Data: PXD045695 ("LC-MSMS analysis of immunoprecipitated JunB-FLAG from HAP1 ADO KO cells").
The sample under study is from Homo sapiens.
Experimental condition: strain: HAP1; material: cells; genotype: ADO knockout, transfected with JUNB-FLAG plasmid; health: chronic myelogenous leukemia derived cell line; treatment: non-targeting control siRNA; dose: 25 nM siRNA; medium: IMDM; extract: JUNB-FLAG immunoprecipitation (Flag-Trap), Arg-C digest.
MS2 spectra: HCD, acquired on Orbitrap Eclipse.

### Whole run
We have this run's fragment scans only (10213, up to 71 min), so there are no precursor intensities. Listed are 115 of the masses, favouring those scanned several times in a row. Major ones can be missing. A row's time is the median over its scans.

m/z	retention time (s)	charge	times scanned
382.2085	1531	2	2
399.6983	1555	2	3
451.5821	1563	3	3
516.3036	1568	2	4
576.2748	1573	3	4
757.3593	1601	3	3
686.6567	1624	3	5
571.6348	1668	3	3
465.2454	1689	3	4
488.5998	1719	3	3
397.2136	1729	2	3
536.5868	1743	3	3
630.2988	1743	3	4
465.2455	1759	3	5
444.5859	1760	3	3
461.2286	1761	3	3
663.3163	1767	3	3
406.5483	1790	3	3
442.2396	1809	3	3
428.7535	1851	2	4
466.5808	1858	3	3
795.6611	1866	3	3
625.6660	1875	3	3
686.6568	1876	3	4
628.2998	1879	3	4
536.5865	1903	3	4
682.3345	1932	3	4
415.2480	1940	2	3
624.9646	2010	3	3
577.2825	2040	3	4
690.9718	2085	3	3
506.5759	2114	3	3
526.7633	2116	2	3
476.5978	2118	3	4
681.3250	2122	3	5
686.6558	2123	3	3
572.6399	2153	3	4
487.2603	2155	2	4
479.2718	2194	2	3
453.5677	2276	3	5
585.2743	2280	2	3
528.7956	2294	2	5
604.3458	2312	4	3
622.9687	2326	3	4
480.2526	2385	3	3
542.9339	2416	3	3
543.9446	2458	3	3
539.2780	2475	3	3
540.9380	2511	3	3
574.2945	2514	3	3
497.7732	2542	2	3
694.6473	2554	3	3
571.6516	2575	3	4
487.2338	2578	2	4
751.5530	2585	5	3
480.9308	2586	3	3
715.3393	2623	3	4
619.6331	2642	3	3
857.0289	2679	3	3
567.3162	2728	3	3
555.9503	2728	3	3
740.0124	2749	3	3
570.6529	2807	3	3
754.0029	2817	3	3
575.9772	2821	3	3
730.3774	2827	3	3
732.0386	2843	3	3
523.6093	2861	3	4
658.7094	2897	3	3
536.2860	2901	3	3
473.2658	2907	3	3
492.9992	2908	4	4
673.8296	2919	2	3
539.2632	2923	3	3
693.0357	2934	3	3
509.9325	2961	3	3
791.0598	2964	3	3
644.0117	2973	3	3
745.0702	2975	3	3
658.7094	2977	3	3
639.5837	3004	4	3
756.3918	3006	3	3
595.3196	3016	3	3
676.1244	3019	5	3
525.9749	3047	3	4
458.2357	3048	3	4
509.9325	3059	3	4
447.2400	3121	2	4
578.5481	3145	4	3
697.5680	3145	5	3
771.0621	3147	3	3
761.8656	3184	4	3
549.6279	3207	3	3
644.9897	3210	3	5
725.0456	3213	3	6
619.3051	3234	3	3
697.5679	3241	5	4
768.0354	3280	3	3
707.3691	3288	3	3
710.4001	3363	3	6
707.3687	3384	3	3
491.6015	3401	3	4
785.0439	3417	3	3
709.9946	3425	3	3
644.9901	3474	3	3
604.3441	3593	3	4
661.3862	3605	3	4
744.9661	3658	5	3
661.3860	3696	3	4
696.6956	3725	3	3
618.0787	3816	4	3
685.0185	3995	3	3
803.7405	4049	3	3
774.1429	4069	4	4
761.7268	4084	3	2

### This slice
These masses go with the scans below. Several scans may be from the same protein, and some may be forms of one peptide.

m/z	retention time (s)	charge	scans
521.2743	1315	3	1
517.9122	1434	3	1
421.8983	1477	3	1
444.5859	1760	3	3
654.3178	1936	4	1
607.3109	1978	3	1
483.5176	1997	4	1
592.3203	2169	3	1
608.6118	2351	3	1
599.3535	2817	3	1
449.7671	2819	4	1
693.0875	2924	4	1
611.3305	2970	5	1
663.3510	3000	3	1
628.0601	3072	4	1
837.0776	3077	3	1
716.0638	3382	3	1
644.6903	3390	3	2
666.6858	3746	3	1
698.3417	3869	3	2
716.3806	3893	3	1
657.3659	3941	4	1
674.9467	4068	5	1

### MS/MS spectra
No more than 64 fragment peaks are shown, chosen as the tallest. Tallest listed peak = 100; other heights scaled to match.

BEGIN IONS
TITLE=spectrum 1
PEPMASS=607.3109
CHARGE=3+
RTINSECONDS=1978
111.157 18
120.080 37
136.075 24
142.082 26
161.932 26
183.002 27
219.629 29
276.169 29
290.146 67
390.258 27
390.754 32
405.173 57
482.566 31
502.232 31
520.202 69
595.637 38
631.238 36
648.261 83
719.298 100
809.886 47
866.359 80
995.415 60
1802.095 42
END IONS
Best match: QKVKELVEFAQDDDR
Est. probability: 0.99
What each peak is:
120.080 → b2-H2O^2
290.146 → y2
405.173 → y3
520.202 → y4
631.238 → y5-NH3
648.261 → y5
719.298 → y6
866.359 → y7
995.415 → y8

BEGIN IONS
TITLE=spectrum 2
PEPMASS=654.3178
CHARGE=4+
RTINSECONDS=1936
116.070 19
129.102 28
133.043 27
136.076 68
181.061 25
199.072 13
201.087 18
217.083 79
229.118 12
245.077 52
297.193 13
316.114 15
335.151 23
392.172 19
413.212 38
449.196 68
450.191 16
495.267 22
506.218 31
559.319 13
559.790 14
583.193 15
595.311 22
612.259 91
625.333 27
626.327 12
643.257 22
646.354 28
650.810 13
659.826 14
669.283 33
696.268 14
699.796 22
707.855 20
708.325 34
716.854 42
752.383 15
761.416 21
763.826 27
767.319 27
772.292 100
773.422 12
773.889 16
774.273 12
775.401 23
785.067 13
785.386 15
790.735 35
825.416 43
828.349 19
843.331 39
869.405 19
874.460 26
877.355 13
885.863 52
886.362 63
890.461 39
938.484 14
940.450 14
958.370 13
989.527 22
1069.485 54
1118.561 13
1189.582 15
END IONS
Best match: DEPAKAGEAAELQDAEVESSAKSGKP
Est. probability: 0.90
What each peak is:
116.070 → y1
217.083 → a2
245.077 → b2
297.193 → PAK internal
316.114 → DAE internal
495.267 → y10^2
559.790 → y11^2
595.311 → y12^2
707.855 → y14-H2O^2
716.854 → y14^2
761.416 → y8
790.735 → y24^3
869.405 → b9
890.461 → y9
940.450 → b10
989.527 → y10
1069.485 → b11
1118.561 → y11

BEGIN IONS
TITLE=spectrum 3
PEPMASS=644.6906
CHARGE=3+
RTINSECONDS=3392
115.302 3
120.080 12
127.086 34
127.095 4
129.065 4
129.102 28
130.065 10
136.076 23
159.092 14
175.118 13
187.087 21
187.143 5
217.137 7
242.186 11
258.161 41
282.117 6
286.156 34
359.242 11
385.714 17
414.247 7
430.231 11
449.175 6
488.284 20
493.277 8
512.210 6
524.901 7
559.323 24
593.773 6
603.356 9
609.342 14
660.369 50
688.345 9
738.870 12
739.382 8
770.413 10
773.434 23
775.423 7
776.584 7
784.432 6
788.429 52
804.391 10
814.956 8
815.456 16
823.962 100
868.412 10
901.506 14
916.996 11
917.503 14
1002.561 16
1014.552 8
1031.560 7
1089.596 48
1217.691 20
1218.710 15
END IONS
Best match: VWTSQLKSTIQTAEALR
Est. probability: 0.99
What each peak is:
159.092 → imm W
175.118 → y1
242.186 → LK internal
258.161 → a2
286.156 → b2
359.242 → y3
385.714 → y7-H2O^2
430.231 → TSQL internal
488.284 → y4
493.277 → y9-NH3^2
559.323 → y5
609.342 → y11^2
660.369 → y6
770.413 → y7-H2O
773.434 → y14^2
788.429 → y7
814.956 → y15-H2O^2
815.456 → y15-NH3^2
823.962 → y15^2
901.506 → y8
916.996 → y16^2
917.503 → y16^2 M+1
1002.561 → y9
1031.560 → b9
1089.596 → y10
1217.691 → y11

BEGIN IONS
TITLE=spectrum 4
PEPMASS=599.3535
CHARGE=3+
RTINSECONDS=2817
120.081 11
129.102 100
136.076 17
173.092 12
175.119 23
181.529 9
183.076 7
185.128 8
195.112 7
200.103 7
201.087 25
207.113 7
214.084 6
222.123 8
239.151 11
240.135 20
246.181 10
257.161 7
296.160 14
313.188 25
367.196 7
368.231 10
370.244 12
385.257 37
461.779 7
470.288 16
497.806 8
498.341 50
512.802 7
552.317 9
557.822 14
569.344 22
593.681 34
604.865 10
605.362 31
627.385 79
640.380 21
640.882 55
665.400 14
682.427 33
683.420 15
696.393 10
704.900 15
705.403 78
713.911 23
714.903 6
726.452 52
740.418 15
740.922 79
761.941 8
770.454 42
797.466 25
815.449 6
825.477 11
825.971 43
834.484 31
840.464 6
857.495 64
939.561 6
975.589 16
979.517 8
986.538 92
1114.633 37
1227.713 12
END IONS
Best match: KQLAQIKEMVELPLR
Est. probability: 0.99
What each peak is:
120.081 → b2-H2O^2
175.119 → y1
185.128 → LA internal
200.103 → AQ internal
239.151 → b2-H2O
240.135 → b2-NH3
257.161 → b2
313.188 → QLA internal
368.231 → y3-NH3
370.244 → b3
385.257 → y3
470.288 → b8^2
498.341 → y4
552.317 → b5-NH3
557.822 → y9^2
569.344 → b5
593.681 → parent-NH3^3
605.362 → y10-H2O^2
627.385 → y5
665.400 → b6-NH3
682.427 → b6
704.900 → y12-H2O^2
705.403 → y12-NH3^2
713.911 → y12^2
726.452 → y6
761.941 → y13-NH3^2
770.454 → y13^2
825.477 → y14-H2O^2
825.971 → y14-NH3^2
834.484 → y14^2
840.464 → y7-NH3
857.495 → y7
939.561 → b8
986.538 → y8
1114.633 → y9
1227.713 → y10

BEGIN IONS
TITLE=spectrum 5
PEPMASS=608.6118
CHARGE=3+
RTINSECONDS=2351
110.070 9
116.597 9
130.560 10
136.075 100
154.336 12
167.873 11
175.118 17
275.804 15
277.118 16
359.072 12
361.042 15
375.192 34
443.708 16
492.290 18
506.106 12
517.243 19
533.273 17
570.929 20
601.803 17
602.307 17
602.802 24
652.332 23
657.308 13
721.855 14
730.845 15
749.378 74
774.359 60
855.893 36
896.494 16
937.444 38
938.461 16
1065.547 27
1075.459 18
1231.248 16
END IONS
Best match: [Acetyl]-AYSEEHKGMPC[Carbamidomethyl]GFIR
Est. probability: 0.99
What each peak is:
110.070 → imm H
136.075 → imm Y
175.118 → y1
277.118 → b2
375.192 → y6^2
492.290 → y4
533.273 → y9^2
570.929 → y14^3
601.803 → y10^2
602.307 → y10^2 M+1
652.332 → y5
657.308 → y11-H2O^2
730.845 → y12^2
749.378 → y6
774.359 → y13^2
855.893 → y14^2
937.444 → y8
1065.547 → y9
1075.459 → b9

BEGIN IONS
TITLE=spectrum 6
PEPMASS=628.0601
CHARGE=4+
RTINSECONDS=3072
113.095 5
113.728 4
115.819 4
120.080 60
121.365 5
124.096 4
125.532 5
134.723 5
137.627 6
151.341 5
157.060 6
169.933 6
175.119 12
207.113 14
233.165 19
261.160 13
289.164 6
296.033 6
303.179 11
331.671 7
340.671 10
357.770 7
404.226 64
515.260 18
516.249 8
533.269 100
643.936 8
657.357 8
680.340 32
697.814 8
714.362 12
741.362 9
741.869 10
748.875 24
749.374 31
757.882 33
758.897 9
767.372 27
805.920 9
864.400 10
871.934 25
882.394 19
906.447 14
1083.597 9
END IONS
Best match: LFLDHDKTLQTDSIDSFETQR
Est. probability: 0.99
What each peak is:
120.080 → imm F
175.119 → y1
233.165 → a2
261.160 → b2
303.179 → y2
331.671 → y5-H2O^2
340.671 → y5^2
404.226 → y3
515.260 → y4-H2O
516.249 → y4-NH3
533.269 → y4
680.340 → y5
714.362 → b12^2
741.362 → b6
748.875 → b13-H2O^2
749.374 → b13-NH3^2
757.882 → b13^2
767.372 → y6
805.920 → b14-NH3^2
864.400 → y7-H2O
871.934 → b15^2
882.394 → y7
906.447 → b16-H2O^2
1083.597 → b9

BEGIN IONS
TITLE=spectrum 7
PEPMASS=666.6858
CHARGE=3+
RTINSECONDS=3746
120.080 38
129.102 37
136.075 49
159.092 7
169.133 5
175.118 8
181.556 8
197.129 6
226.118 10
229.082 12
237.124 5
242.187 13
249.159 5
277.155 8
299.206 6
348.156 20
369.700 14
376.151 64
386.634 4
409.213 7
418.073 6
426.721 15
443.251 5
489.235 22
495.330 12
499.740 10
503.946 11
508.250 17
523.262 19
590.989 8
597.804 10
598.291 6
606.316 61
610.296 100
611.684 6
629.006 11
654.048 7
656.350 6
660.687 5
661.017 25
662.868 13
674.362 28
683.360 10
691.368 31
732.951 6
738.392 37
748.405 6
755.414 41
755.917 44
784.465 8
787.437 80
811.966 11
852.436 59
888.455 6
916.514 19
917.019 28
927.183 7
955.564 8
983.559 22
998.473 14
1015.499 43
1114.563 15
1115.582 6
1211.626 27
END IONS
Best match: [Acetyl]-ADFLKGLPVYNKSNFSR
Est. probability: 0.99
What each peak is:
120.080 → imm F
136.075 → imm Y
169.133 → PV-CO internal
175.118 → y1
197.129 → PV internal
229.082 → b2
242.187 → LK internal
299.206 → LKG internal
348.156 → a3
369.700 → y6^2
376.151 → b3
426.721 → y7^2
489.235 → b4
499.740 → y8-NH3^2
508.250 → y8^2
523.262 → y4
597.804 → y10-NH3^2
606.316 → y10^2
610.296 → y5
629.006 → y16^3
656.350 → b6-H2O
660.687 → parent-H2O^3
661.017 → parent-NH3^3
674.362 → b6
691.368 → y12^2
738.392 → y6
755.414 → y13^2
755.917 → y13^2 M+1
787.437 → b7
811.966 → y14^2
852.436 → y7
955.564 → a9
983.559 → b9
998.473 → y8-NH3
1015.499 → y8
1114.563 → y9
1211.626 → y10

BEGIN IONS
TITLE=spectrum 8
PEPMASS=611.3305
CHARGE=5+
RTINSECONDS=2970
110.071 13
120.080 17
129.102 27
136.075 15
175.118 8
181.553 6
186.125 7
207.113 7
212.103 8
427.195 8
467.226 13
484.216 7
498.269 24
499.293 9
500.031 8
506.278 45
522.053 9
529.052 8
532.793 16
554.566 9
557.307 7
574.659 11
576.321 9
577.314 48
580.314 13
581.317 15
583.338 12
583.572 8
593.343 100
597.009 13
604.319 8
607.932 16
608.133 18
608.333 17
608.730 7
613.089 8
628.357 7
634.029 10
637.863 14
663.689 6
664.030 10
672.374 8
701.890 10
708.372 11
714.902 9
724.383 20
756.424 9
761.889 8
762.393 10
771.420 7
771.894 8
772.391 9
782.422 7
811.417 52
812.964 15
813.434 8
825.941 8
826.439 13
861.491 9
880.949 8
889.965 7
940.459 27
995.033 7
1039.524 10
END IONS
Best match: HSELLQKVEPLQKGSPKNVESFASMLR
Est. probability: 0.99
What each peak is:
110.071 → imm H
120.080 → imm F
175.118 → y1
186.125 → KG internal
467.226 → b4
506.278 → y4
532.793 → b9^2
577.314 → y5
580.314 → b5
581.317 → b10^2
607.932 → parent-NH3^5
608.133 → parent-NH3^5 M+1
608.333 → parent-NH3^5 M+2
634.029 → b17^3
637.863 → b11^2
663.689 → y18^3
664.030 → y18^3 M+1
701.890 → b12^2
708.372 → b6
724.383 → y6
761.889 → y14^2
762.393 → y14^2 M+1
782.422 → y21^3
811.417 → y7
825.941 → y15^2
826.439 → y15^2 M+1
880.949 → y16-H2O^2
889.965 → y16^2
940.459 → y8
995.033 → y18^2
1039.524 → y9

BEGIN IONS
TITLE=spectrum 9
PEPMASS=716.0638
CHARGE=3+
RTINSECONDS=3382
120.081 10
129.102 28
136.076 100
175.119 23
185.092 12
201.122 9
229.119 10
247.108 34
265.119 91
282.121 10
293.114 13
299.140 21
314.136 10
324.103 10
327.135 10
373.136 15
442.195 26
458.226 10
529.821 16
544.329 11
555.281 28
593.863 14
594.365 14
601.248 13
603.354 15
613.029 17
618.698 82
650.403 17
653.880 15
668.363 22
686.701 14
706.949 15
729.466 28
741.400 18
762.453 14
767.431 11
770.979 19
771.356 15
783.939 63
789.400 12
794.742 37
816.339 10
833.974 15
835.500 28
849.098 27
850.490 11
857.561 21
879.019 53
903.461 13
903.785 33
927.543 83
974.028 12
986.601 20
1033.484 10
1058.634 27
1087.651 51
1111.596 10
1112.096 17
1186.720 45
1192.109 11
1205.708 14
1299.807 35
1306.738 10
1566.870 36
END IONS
Best match: EYPSEQIIVTEKTNILLR
Est. probability: 0.99
What each peak is:
136.076 → imm Y
175.119 → y1
185.092 → PS internal
201.122 → VT internal
265.119 → a2
293.114 → b2
314.136 → PSE internal
442.195 → PSEQ internal
458.226 → SEQI internal
544.329 → y9^2
555.281 → PSEQI internal
593.863 → y10^2
594.365 → y10^2 M+1
618.698 → y16^3
650.403 → y11^2
668.363 → PSEQII internal
706.949 → y12^2
729.466 → y6
770.979 → y13^2
835.500 → y14^2
857.561 → y7
879.019 → y15^2
927.543 → y16^2
986.601 → y8
1087.651 → y9
1186.720 → y10
1299.807 → y11

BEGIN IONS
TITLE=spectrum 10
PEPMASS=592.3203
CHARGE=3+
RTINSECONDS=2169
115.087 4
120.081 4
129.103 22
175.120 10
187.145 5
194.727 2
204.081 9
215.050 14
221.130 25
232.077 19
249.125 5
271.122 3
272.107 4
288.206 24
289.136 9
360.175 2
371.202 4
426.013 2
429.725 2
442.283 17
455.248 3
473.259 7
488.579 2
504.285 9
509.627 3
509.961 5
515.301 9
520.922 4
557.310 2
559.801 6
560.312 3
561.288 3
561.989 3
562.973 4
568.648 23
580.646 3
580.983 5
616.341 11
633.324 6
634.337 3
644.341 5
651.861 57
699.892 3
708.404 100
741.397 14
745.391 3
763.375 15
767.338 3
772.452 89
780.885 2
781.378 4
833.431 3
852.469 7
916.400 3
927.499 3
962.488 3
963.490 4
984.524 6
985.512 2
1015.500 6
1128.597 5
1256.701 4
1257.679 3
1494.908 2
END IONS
Best match: AC[Carbamidomethyl]KLAIRESIESEIR
Est. probability: 0.99
What each peak is:
175.120 → y1
204.081 → a2
232.077 → b2
288.206 → y2
289.136 → C[Carbamidomethyl]K internal
360.175 → b3
455.248 → b4-H2O
473.259 → b4
504.285 → y4
515.301 → y13^3
559.801 → y9^2
568.648 → y14^3
616.341 → y10^2
633.324 → y5
651.861 → y11^2
699.892 → y12-NH3^2
708.404 → y12^2
772.452 → y13^2
852.469 → y14^2
962.488 → y8
Likely co-fragmented peptide: TFSDTTHGSVPSDPLGR/3 at m/z 591.95, with b2 249.125, y4 442.283, y5 557.310, y6 644.341, y7 741.397, y9 927.499, y10 984.524

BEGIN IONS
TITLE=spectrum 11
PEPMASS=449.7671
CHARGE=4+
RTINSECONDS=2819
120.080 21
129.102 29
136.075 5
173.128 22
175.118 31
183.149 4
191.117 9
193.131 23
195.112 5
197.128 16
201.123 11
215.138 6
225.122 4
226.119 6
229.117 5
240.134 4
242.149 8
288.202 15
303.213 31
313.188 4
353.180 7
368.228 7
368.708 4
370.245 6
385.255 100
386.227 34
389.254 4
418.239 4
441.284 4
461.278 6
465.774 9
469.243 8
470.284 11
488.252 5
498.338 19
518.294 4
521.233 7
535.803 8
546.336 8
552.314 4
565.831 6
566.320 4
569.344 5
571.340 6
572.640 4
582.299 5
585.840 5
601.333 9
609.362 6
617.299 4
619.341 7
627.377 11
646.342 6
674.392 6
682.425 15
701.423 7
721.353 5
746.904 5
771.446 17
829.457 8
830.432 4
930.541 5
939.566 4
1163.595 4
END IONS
Same neutral mass as scan 4, at another charge and at about the same time. Recurring here: scan 4's b5, b6, b8, b8^2, y1, y3, y4 and y5.
Best match: KQLAQIKEMVELPLR
Est. probability: 0.99
What each peak is:
120.080 → b2-H2O^2
175.118 → y1
193.131 → y3^2
201.123 → VE-CO internal
229.117 → VE internal
240.134 → b2-NH3
242.149 → QL internal
288.202 → y2
313.188 → QLA internal
368.228 → y3-NH3
370.245 → b3
385.255 → y3
441.284 → b4
461.278 → b8-H2O^2
470.284 → b8^2
488.252 → KEMV internal
498.338 → y4
535.803 → b9^2
552.314 → b5-NH3
569.344 → b5
627.377 → y5
682.425 → b6
939.566 → b8

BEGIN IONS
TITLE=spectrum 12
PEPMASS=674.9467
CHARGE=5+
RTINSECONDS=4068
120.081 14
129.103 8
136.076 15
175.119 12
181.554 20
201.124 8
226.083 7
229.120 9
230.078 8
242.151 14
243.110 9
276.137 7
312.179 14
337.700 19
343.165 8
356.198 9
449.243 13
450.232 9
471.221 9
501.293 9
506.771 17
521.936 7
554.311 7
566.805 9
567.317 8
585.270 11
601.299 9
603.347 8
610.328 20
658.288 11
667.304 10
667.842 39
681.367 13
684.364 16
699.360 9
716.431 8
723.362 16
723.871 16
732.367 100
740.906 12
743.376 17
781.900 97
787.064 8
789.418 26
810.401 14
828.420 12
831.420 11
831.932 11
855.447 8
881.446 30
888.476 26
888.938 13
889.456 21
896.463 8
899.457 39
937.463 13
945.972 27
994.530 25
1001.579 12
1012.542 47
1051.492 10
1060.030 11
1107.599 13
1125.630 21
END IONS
Best match: EAQKELEALIQNLDNVVEDSMLVDPKHHR
Est. probability: 0.99
What each peak is:
175.119 → y1
229.120 → b4^2
230.078 → DN internal
242.151 → IQ internal
243.110 → QN internal
312.179 → y2
337.700 → y5^2
343.165 → NLD internal
356.198 → IQN internal
449.243 → y3
450.232 → b8^2
501.293 → y8^2
506.771 → b9^2
554.311 → b10-H2O^2
566.805 → y9^2
610.328 → y10^2
667.842 → y11^2
681.367 → b6-H2O
684.364 → b12^2
699.360 → b6
723.362 → y12-H2O^2
732.367 → y12^2
740.906 → b13^2
781.900 → y13^2
787.064 → y20^3
789.418 → y6
810.401 → b7-H2O
828.420 → b7
831.420 → y14^2
855.447 → b15^2
881.446 → b8-H2O
888.476 → y7
896.463 → b16-NH3^2
899.457 → b8
937.463 → y16-NH3^2
945.972 → y16^2
994.530 → b9-H2O
1001.579 → y8
1012.542 → b9
1107.599 → b10-H2O
1125.630 → b10

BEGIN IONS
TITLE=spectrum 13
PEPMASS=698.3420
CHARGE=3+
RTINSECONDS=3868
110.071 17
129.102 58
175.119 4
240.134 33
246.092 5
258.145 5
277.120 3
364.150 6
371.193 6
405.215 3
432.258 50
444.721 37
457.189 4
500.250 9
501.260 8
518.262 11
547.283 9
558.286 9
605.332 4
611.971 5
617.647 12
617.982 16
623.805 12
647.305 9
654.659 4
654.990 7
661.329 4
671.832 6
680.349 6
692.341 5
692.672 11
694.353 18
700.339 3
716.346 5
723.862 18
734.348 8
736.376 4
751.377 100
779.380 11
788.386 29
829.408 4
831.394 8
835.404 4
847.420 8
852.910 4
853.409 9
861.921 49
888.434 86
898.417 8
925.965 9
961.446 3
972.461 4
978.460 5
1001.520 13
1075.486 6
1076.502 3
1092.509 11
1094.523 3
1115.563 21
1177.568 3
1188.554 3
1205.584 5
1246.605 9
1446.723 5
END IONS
Best match: [Acetyl]-AEKFESLMNIHGFDLGSR
Est. probability: 0.99
What each peak is:
110.071 → imm H
175.119 → y1
240.134 → EK-H2O internal
246.092 → MN internal
258.145 → EK internal
277.120 → FE internal
364.150 → FES internal
371.193 → b3
405.215 → EKF internal
432.258 → y4
444.721 → y8^2
500.250 → b4-H2O
501.260 → y9^2
518.262 → b4
547.283 → y5
558.286 → y10^2
617.647 → y16^3
617.982 → y16^3 M+1
623.805 → y11^2
647.305 → b5
671.832 → b11^2
680.349 → y12^2
692.341 → parent-H2O^3
692.672 → parent-NH3^3
694.353 → y6
700.339 → b12^2
723.862 → y13^2
751.377 → y7
779.380 → y14-H2O^2
788.386 → y14^2
829.408 → b7-H2O
831.394 → b14^2
847.420 → b7
852.910 → y15-H2O^2
853.409 → y15-NH3^2
861.921 → y15^2
888.434 → y8
925.965 → y16^2
961.446 → b8-NH3
978.460 → b8
1001.520 → y9
1075.486 → b9-NH3
1092.509 → b9
1115.563 → y10
1188.554 → b10-NH3
1205.584 → b10
1246.605 → y11
1446.723 → y13

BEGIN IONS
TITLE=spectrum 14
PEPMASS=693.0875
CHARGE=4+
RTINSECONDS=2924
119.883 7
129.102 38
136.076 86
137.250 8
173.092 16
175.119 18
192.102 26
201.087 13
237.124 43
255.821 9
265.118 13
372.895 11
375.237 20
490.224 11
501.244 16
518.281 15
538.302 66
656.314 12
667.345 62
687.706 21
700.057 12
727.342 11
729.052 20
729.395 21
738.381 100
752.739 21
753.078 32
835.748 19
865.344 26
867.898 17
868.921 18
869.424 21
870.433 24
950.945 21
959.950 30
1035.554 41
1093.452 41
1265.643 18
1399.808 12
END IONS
Best match: YTDATSKYESVMKTEPSIAEYTVR
Est. probability: 0.90
What each peak is:
136.076 → imm Y
173.092 → AT internal
175.119 → y1
201.087 → AE internal
237.124 → a2
265.118 → b2
375.237 → y3
518.281 → y9^2
538.302 → y4
667.345 → y5
738.381 → y6
835.748 → y22^3
867.898 → b15^2
869.424 → y23^3
950.945 → b17-H2O^2
959.950 → b17^2
1035.554 → y9
1265.643 → y11

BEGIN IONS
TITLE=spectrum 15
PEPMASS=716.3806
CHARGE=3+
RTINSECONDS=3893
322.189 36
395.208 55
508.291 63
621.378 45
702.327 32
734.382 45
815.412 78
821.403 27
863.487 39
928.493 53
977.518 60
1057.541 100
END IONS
Best match: MRIGDELLEINNQILYGR
Est. probability: 0.99
What each peak is:
395.208 → y3
508.291 → y4
621.378 → y5
702.327 → b6
815.412 → b7
863.487 → y7
928.493 → b8
977.518 → y8
1057.541 → b9

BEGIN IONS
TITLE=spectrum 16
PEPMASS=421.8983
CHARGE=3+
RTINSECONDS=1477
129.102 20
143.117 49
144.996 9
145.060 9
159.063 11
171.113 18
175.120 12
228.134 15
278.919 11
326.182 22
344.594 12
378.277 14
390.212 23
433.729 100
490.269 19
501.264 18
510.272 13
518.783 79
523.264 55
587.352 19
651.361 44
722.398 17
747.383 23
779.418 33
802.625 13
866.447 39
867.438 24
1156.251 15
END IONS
Best match: GGLGLSGAKANYR
Est. probability: 0.99
What each peak is:
143.117 → GL-CO internal
145.060 → SG internal
171.113 → GL internal
175.120 → y1
228.134 → b3
326.182 → y5^2
390.212 → y7^2
433.729 → y8^2
490.269 → y9^2
510.272 → y10-NH3^2
518.783 → y10^2
523.264 → y4
651.361 → y5
722.398 → y6
779.418 → y7
866.447 → y8

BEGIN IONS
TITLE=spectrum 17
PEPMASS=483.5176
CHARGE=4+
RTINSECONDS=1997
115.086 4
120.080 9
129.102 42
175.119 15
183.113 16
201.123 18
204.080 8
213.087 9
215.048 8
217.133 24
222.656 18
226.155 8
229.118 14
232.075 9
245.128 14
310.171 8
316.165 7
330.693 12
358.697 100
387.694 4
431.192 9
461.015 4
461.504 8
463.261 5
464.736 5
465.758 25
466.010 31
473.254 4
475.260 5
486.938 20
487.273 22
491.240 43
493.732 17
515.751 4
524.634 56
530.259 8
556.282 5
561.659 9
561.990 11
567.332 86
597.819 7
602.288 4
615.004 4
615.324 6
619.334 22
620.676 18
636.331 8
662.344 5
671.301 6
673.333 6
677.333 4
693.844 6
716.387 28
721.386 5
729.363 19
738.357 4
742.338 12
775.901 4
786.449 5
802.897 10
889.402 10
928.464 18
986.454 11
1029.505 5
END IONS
Against scan 10, this peptide measures about 156.10 Da heavier. Shared peaks include scan 10's b2, b4 and y1. Shifted by that mass, divided by the ion's charge: scan 10's y12^2 to 786.449 (y13^2 here), y13^3 to 567.332 (y14^3 here), y14^3 to 620.676 (y15^3 here).
Best match: AC[Carbamidomethyl]KLAIRESIESEIRR
Est. probability: 0.99
What each peak is:
175.119 → y1
204.080 → a2
222.656 → y3^2
232.075 → b2
330.693 → y5^2
463.261 → y11^3
465.758 → y15^4
466.010 → y15^4 M+1
473.254 → b4
486.938 → y12^3
487.273 → y12^3 M+1
524.634 → y13^3
567.332 → y14^3
620.676 → y15^3
721.386 → y12-NH3^2
786.449 → y13^2
Likely co-fragmented peptide: LDPFADGGKTPDPKMNAR/4 at m/z 483.24, with b2 229.118, y4 491.240, y5 619.334, y6 716.387, y8 928.464

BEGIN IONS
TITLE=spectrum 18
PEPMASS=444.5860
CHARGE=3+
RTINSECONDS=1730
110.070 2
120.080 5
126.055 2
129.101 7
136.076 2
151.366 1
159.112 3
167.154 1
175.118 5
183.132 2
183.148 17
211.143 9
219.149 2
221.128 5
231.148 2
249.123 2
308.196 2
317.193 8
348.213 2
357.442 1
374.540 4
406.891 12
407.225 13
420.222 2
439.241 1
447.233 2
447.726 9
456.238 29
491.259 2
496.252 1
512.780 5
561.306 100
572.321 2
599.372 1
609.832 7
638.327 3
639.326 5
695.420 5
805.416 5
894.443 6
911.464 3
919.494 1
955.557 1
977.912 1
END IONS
Best match: LPPLPPREDAAR
Est. probability: 0.99
What each peak is:
175.118 → y1
183.148 → a2
211.143 → b2
308.196 → b3
317.193 → y3
374.540 → y10^3
406.891 → y11^3
407.225 → y11^3 M+1
447.233 → y8-H2O^2
447.726 → y8-NH3^2
456.238 → y8^2
512.780 → y9^2
561.306 → y10^2
609.832 → y11^2
894.443 → y8-NH3
911.464 → y8

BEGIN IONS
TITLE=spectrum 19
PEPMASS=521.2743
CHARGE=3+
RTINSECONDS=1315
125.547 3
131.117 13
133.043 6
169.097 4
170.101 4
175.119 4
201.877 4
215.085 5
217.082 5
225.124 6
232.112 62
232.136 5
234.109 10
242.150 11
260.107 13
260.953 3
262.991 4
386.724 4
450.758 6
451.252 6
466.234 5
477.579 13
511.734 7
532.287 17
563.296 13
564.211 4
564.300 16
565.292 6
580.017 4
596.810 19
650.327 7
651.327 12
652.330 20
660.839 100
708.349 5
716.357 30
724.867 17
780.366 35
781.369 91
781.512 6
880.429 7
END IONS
Best match: LQQEYQAREQLR
Est. probability: 0.99
What each peak is:
175.119 → y1
225.124 → b2-NH3
242.150 → b2
386.724 → y6^2
450.758 → y7^2
532.287 → y8^2
596.810 → y9^2
652.330 → y10-NH3^2
660.839 → y10^2
716.357 → y11-NH3^2
724.867 → y11^2

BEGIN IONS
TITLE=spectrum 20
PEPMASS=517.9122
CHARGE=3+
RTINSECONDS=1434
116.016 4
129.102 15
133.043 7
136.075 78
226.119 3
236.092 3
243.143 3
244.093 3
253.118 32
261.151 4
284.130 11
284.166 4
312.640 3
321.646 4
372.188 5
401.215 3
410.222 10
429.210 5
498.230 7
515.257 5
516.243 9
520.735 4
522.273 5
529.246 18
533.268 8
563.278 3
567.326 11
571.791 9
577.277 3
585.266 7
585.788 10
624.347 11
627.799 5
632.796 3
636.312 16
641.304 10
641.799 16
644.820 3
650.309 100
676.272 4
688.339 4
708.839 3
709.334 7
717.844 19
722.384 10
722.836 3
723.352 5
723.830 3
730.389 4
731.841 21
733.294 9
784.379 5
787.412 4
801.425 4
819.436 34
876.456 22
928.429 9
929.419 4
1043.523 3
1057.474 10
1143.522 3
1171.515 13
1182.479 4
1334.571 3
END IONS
Best match: KNEGSC[Carbamidomethyl]GPARIEYA
Est. probability: 0.99
What each peak is:
133.043 → imm C(cam)
136.075 → imm Y
226.119 → b2-NH3
243.143 → b2
244.093 → NE internal
253.118 → y2
372.188 → b3
401.215 → y7-H2O^2
410.222 → y7^2
429.210 → b4
498.230 → b5-H2O
516.243 → b5
520.735 → b10-NH3^2
529.246 → b10^2
567.326 → PARIE internal
577.277 → b11-NH3^2
585.788 → b11^2
641.304 → b12-H2O^2
641.799 → b12-NH3^2
650.309 → b12^2
676.272 → b6
722.384 → y6
722.836 → b13-H2O^2
730.389 → PARIEY internal
731.841 → b13^2
733.294 → b7
801.425 → y7-H2O
819.436 → y7
876.456 → y8

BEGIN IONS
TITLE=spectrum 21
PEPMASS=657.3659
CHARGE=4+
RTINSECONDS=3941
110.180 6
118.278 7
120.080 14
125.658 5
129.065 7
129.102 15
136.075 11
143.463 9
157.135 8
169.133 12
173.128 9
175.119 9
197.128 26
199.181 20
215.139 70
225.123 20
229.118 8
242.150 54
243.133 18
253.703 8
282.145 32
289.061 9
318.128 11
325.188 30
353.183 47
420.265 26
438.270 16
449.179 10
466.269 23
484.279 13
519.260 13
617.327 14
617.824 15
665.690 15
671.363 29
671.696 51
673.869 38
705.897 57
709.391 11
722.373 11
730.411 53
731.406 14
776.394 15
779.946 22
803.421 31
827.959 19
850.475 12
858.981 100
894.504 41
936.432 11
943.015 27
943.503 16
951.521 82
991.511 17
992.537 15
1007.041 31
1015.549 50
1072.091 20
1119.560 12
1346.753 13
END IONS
Best match: EIGAILQNAGTVILELSKEKTNER
Est. probability: 0.99
What each peak is:
129.065 → GA internal
175.119 → y1
215.139 → a2
225.123 → b2-H2O
242.150 → LQ internal
243.133 → b2
282.145 → b3-H2O
353.183 → b4-H2O
466.269 → b5-H2O
484.279 → b5
519.260 → y4
617.327 → y10^2
617.824 → y10^2 M+1
673.869 → y11^2
730.411 → y12^2
776.394 → y6
779.946 → y13^2
850.475 → y15-NH3^2
858.981 → y15^2
894.504 → y16^2
943.015 → y17-NH3^2
951.521 → y17^2
991.511 → y8
1007.041 → y18-NH3^2
1015.549 → y18^2
1072.091 → y19^2

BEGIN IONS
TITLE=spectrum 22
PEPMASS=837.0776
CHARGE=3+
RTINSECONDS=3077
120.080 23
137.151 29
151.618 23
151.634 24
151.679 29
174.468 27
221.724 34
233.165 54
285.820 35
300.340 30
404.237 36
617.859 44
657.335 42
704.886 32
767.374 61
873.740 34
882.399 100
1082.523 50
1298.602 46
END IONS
Best match: LFLDHDKTLQTDSIDSFETQR
Est. probability: 0.60
Next best: something unlisted (confidence 0.40)
What each peak is:
120.080 → imm F
233.165 → a2
767.374 → y6
882.399 → y7
1082.523 → y9
1298.602 → y11

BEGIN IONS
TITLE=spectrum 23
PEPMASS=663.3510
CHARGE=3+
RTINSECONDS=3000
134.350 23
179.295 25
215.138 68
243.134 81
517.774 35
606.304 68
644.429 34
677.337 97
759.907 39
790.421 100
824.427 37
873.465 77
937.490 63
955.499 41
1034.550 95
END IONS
Best match: LEVEKAFHPFIAGPYNR
Est. probability: 0.90
What each peak is:
215.138 → a2
243.134 → b2
517.774 → y9^2
606.304 → y5
677.337 → y6
759.907 → b14-H2O^2
790.421 → y7
873.465 → y15^2
937.490 → y8
1034.550 → y9

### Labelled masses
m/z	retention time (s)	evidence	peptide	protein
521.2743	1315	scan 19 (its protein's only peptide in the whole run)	LQQEYQAREQLR	MIF4GD (rests on one peptide)
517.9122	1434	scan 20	KNEGSC[Carbamidomethyl]GPARIEYA	STARD7
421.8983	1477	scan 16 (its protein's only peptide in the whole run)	GGLGLSGAKANYR	UQCRC2 (rests on one peptide)
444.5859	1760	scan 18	LPPLPPREDAAR	CREG1
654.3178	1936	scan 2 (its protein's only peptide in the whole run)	DEPAKAGEAAELQDAEVESSAKSGKP	OGFR (rests on one peptide)
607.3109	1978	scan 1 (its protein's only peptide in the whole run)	QKVKELVEFAQDDDR	CLINT1 (rests on one peptide)
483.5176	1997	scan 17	AC[Carbamidomethyl]KLAIRESIESEIRR	VCP
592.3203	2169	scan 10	AC[Carbamidomethyl]KLAIRESIESEIR	VCP
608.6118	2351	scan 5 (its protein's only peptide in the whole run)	[Acetyl]-AYSEEHKGMPC[Carbamidomethyl]GFIR	TRAF5 (rests on one peptide)
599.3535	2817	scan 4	KQLAQIKEMVELPLR	VCP
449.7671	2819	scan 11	KQLAQIKEMVELPLR	VCP
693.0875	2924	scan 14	YTDATSKYESVMKTEPSIAEYTVR	DNAJC3
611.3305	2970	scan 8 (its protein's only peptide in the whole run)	HSELLQKVEPLQKGSPKNVESFASMLR	MRPS28 (rests on one peptide)
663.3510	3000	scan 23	LEVEKAFHPFIAGPYNR	HDLBP
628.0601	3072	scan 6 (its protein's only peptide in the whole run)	LFLDHDKTLQTDSIDSFETQR	RB1 (rests on one peptide)
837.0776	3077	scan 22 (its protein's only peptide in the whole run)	LFLDHDKTLQTDSIDSFETQR (uncertain)	RB1, if the peptide is right (rests on one peptide)
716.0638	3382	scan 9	EYPSEQIIVTEKTNILLR	DDA1
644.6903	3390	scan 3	VWTSQLKSTIQTAEALR	PFKFB3
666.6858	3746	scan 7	[Acetyl]-ADFLKGLPVYNKSNFSR	DDA1
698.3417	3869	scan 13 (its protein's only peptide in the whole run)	[Acetyl]-AEKFESLMNIHGFDLGSR	MAPK6 (rests on one peptide)
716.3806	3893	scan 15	MRIGDELLEINNQILYGR	PATJ
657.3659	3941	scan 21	EIGAILQNAGTVILELSKEKTNER	MED11
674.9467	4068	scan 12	EAQKELEALIQNLDNVVEDSMLVDPKHHR	HDLBP

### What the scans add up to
- Scans 4, 10, 11 and 17: 3 peptides of Transitional endoplasmic reticulum ATPase (VCP, P55072). These scans cover residues 211-225 and 694-709 of its 806 residues.
- Scans 7 and 9: 2 peptides of DET1- and DDB1-associated protein 1 (DDA1, Q9BW61). These scans cover residues 2-18 and 40-57 of its 102 residues.
- Scans 12 and 23: 2 peptides of Vigilin (HDLBP, Q00341). These scans cover residues 227-243 and 785-813 of its 1268 residues.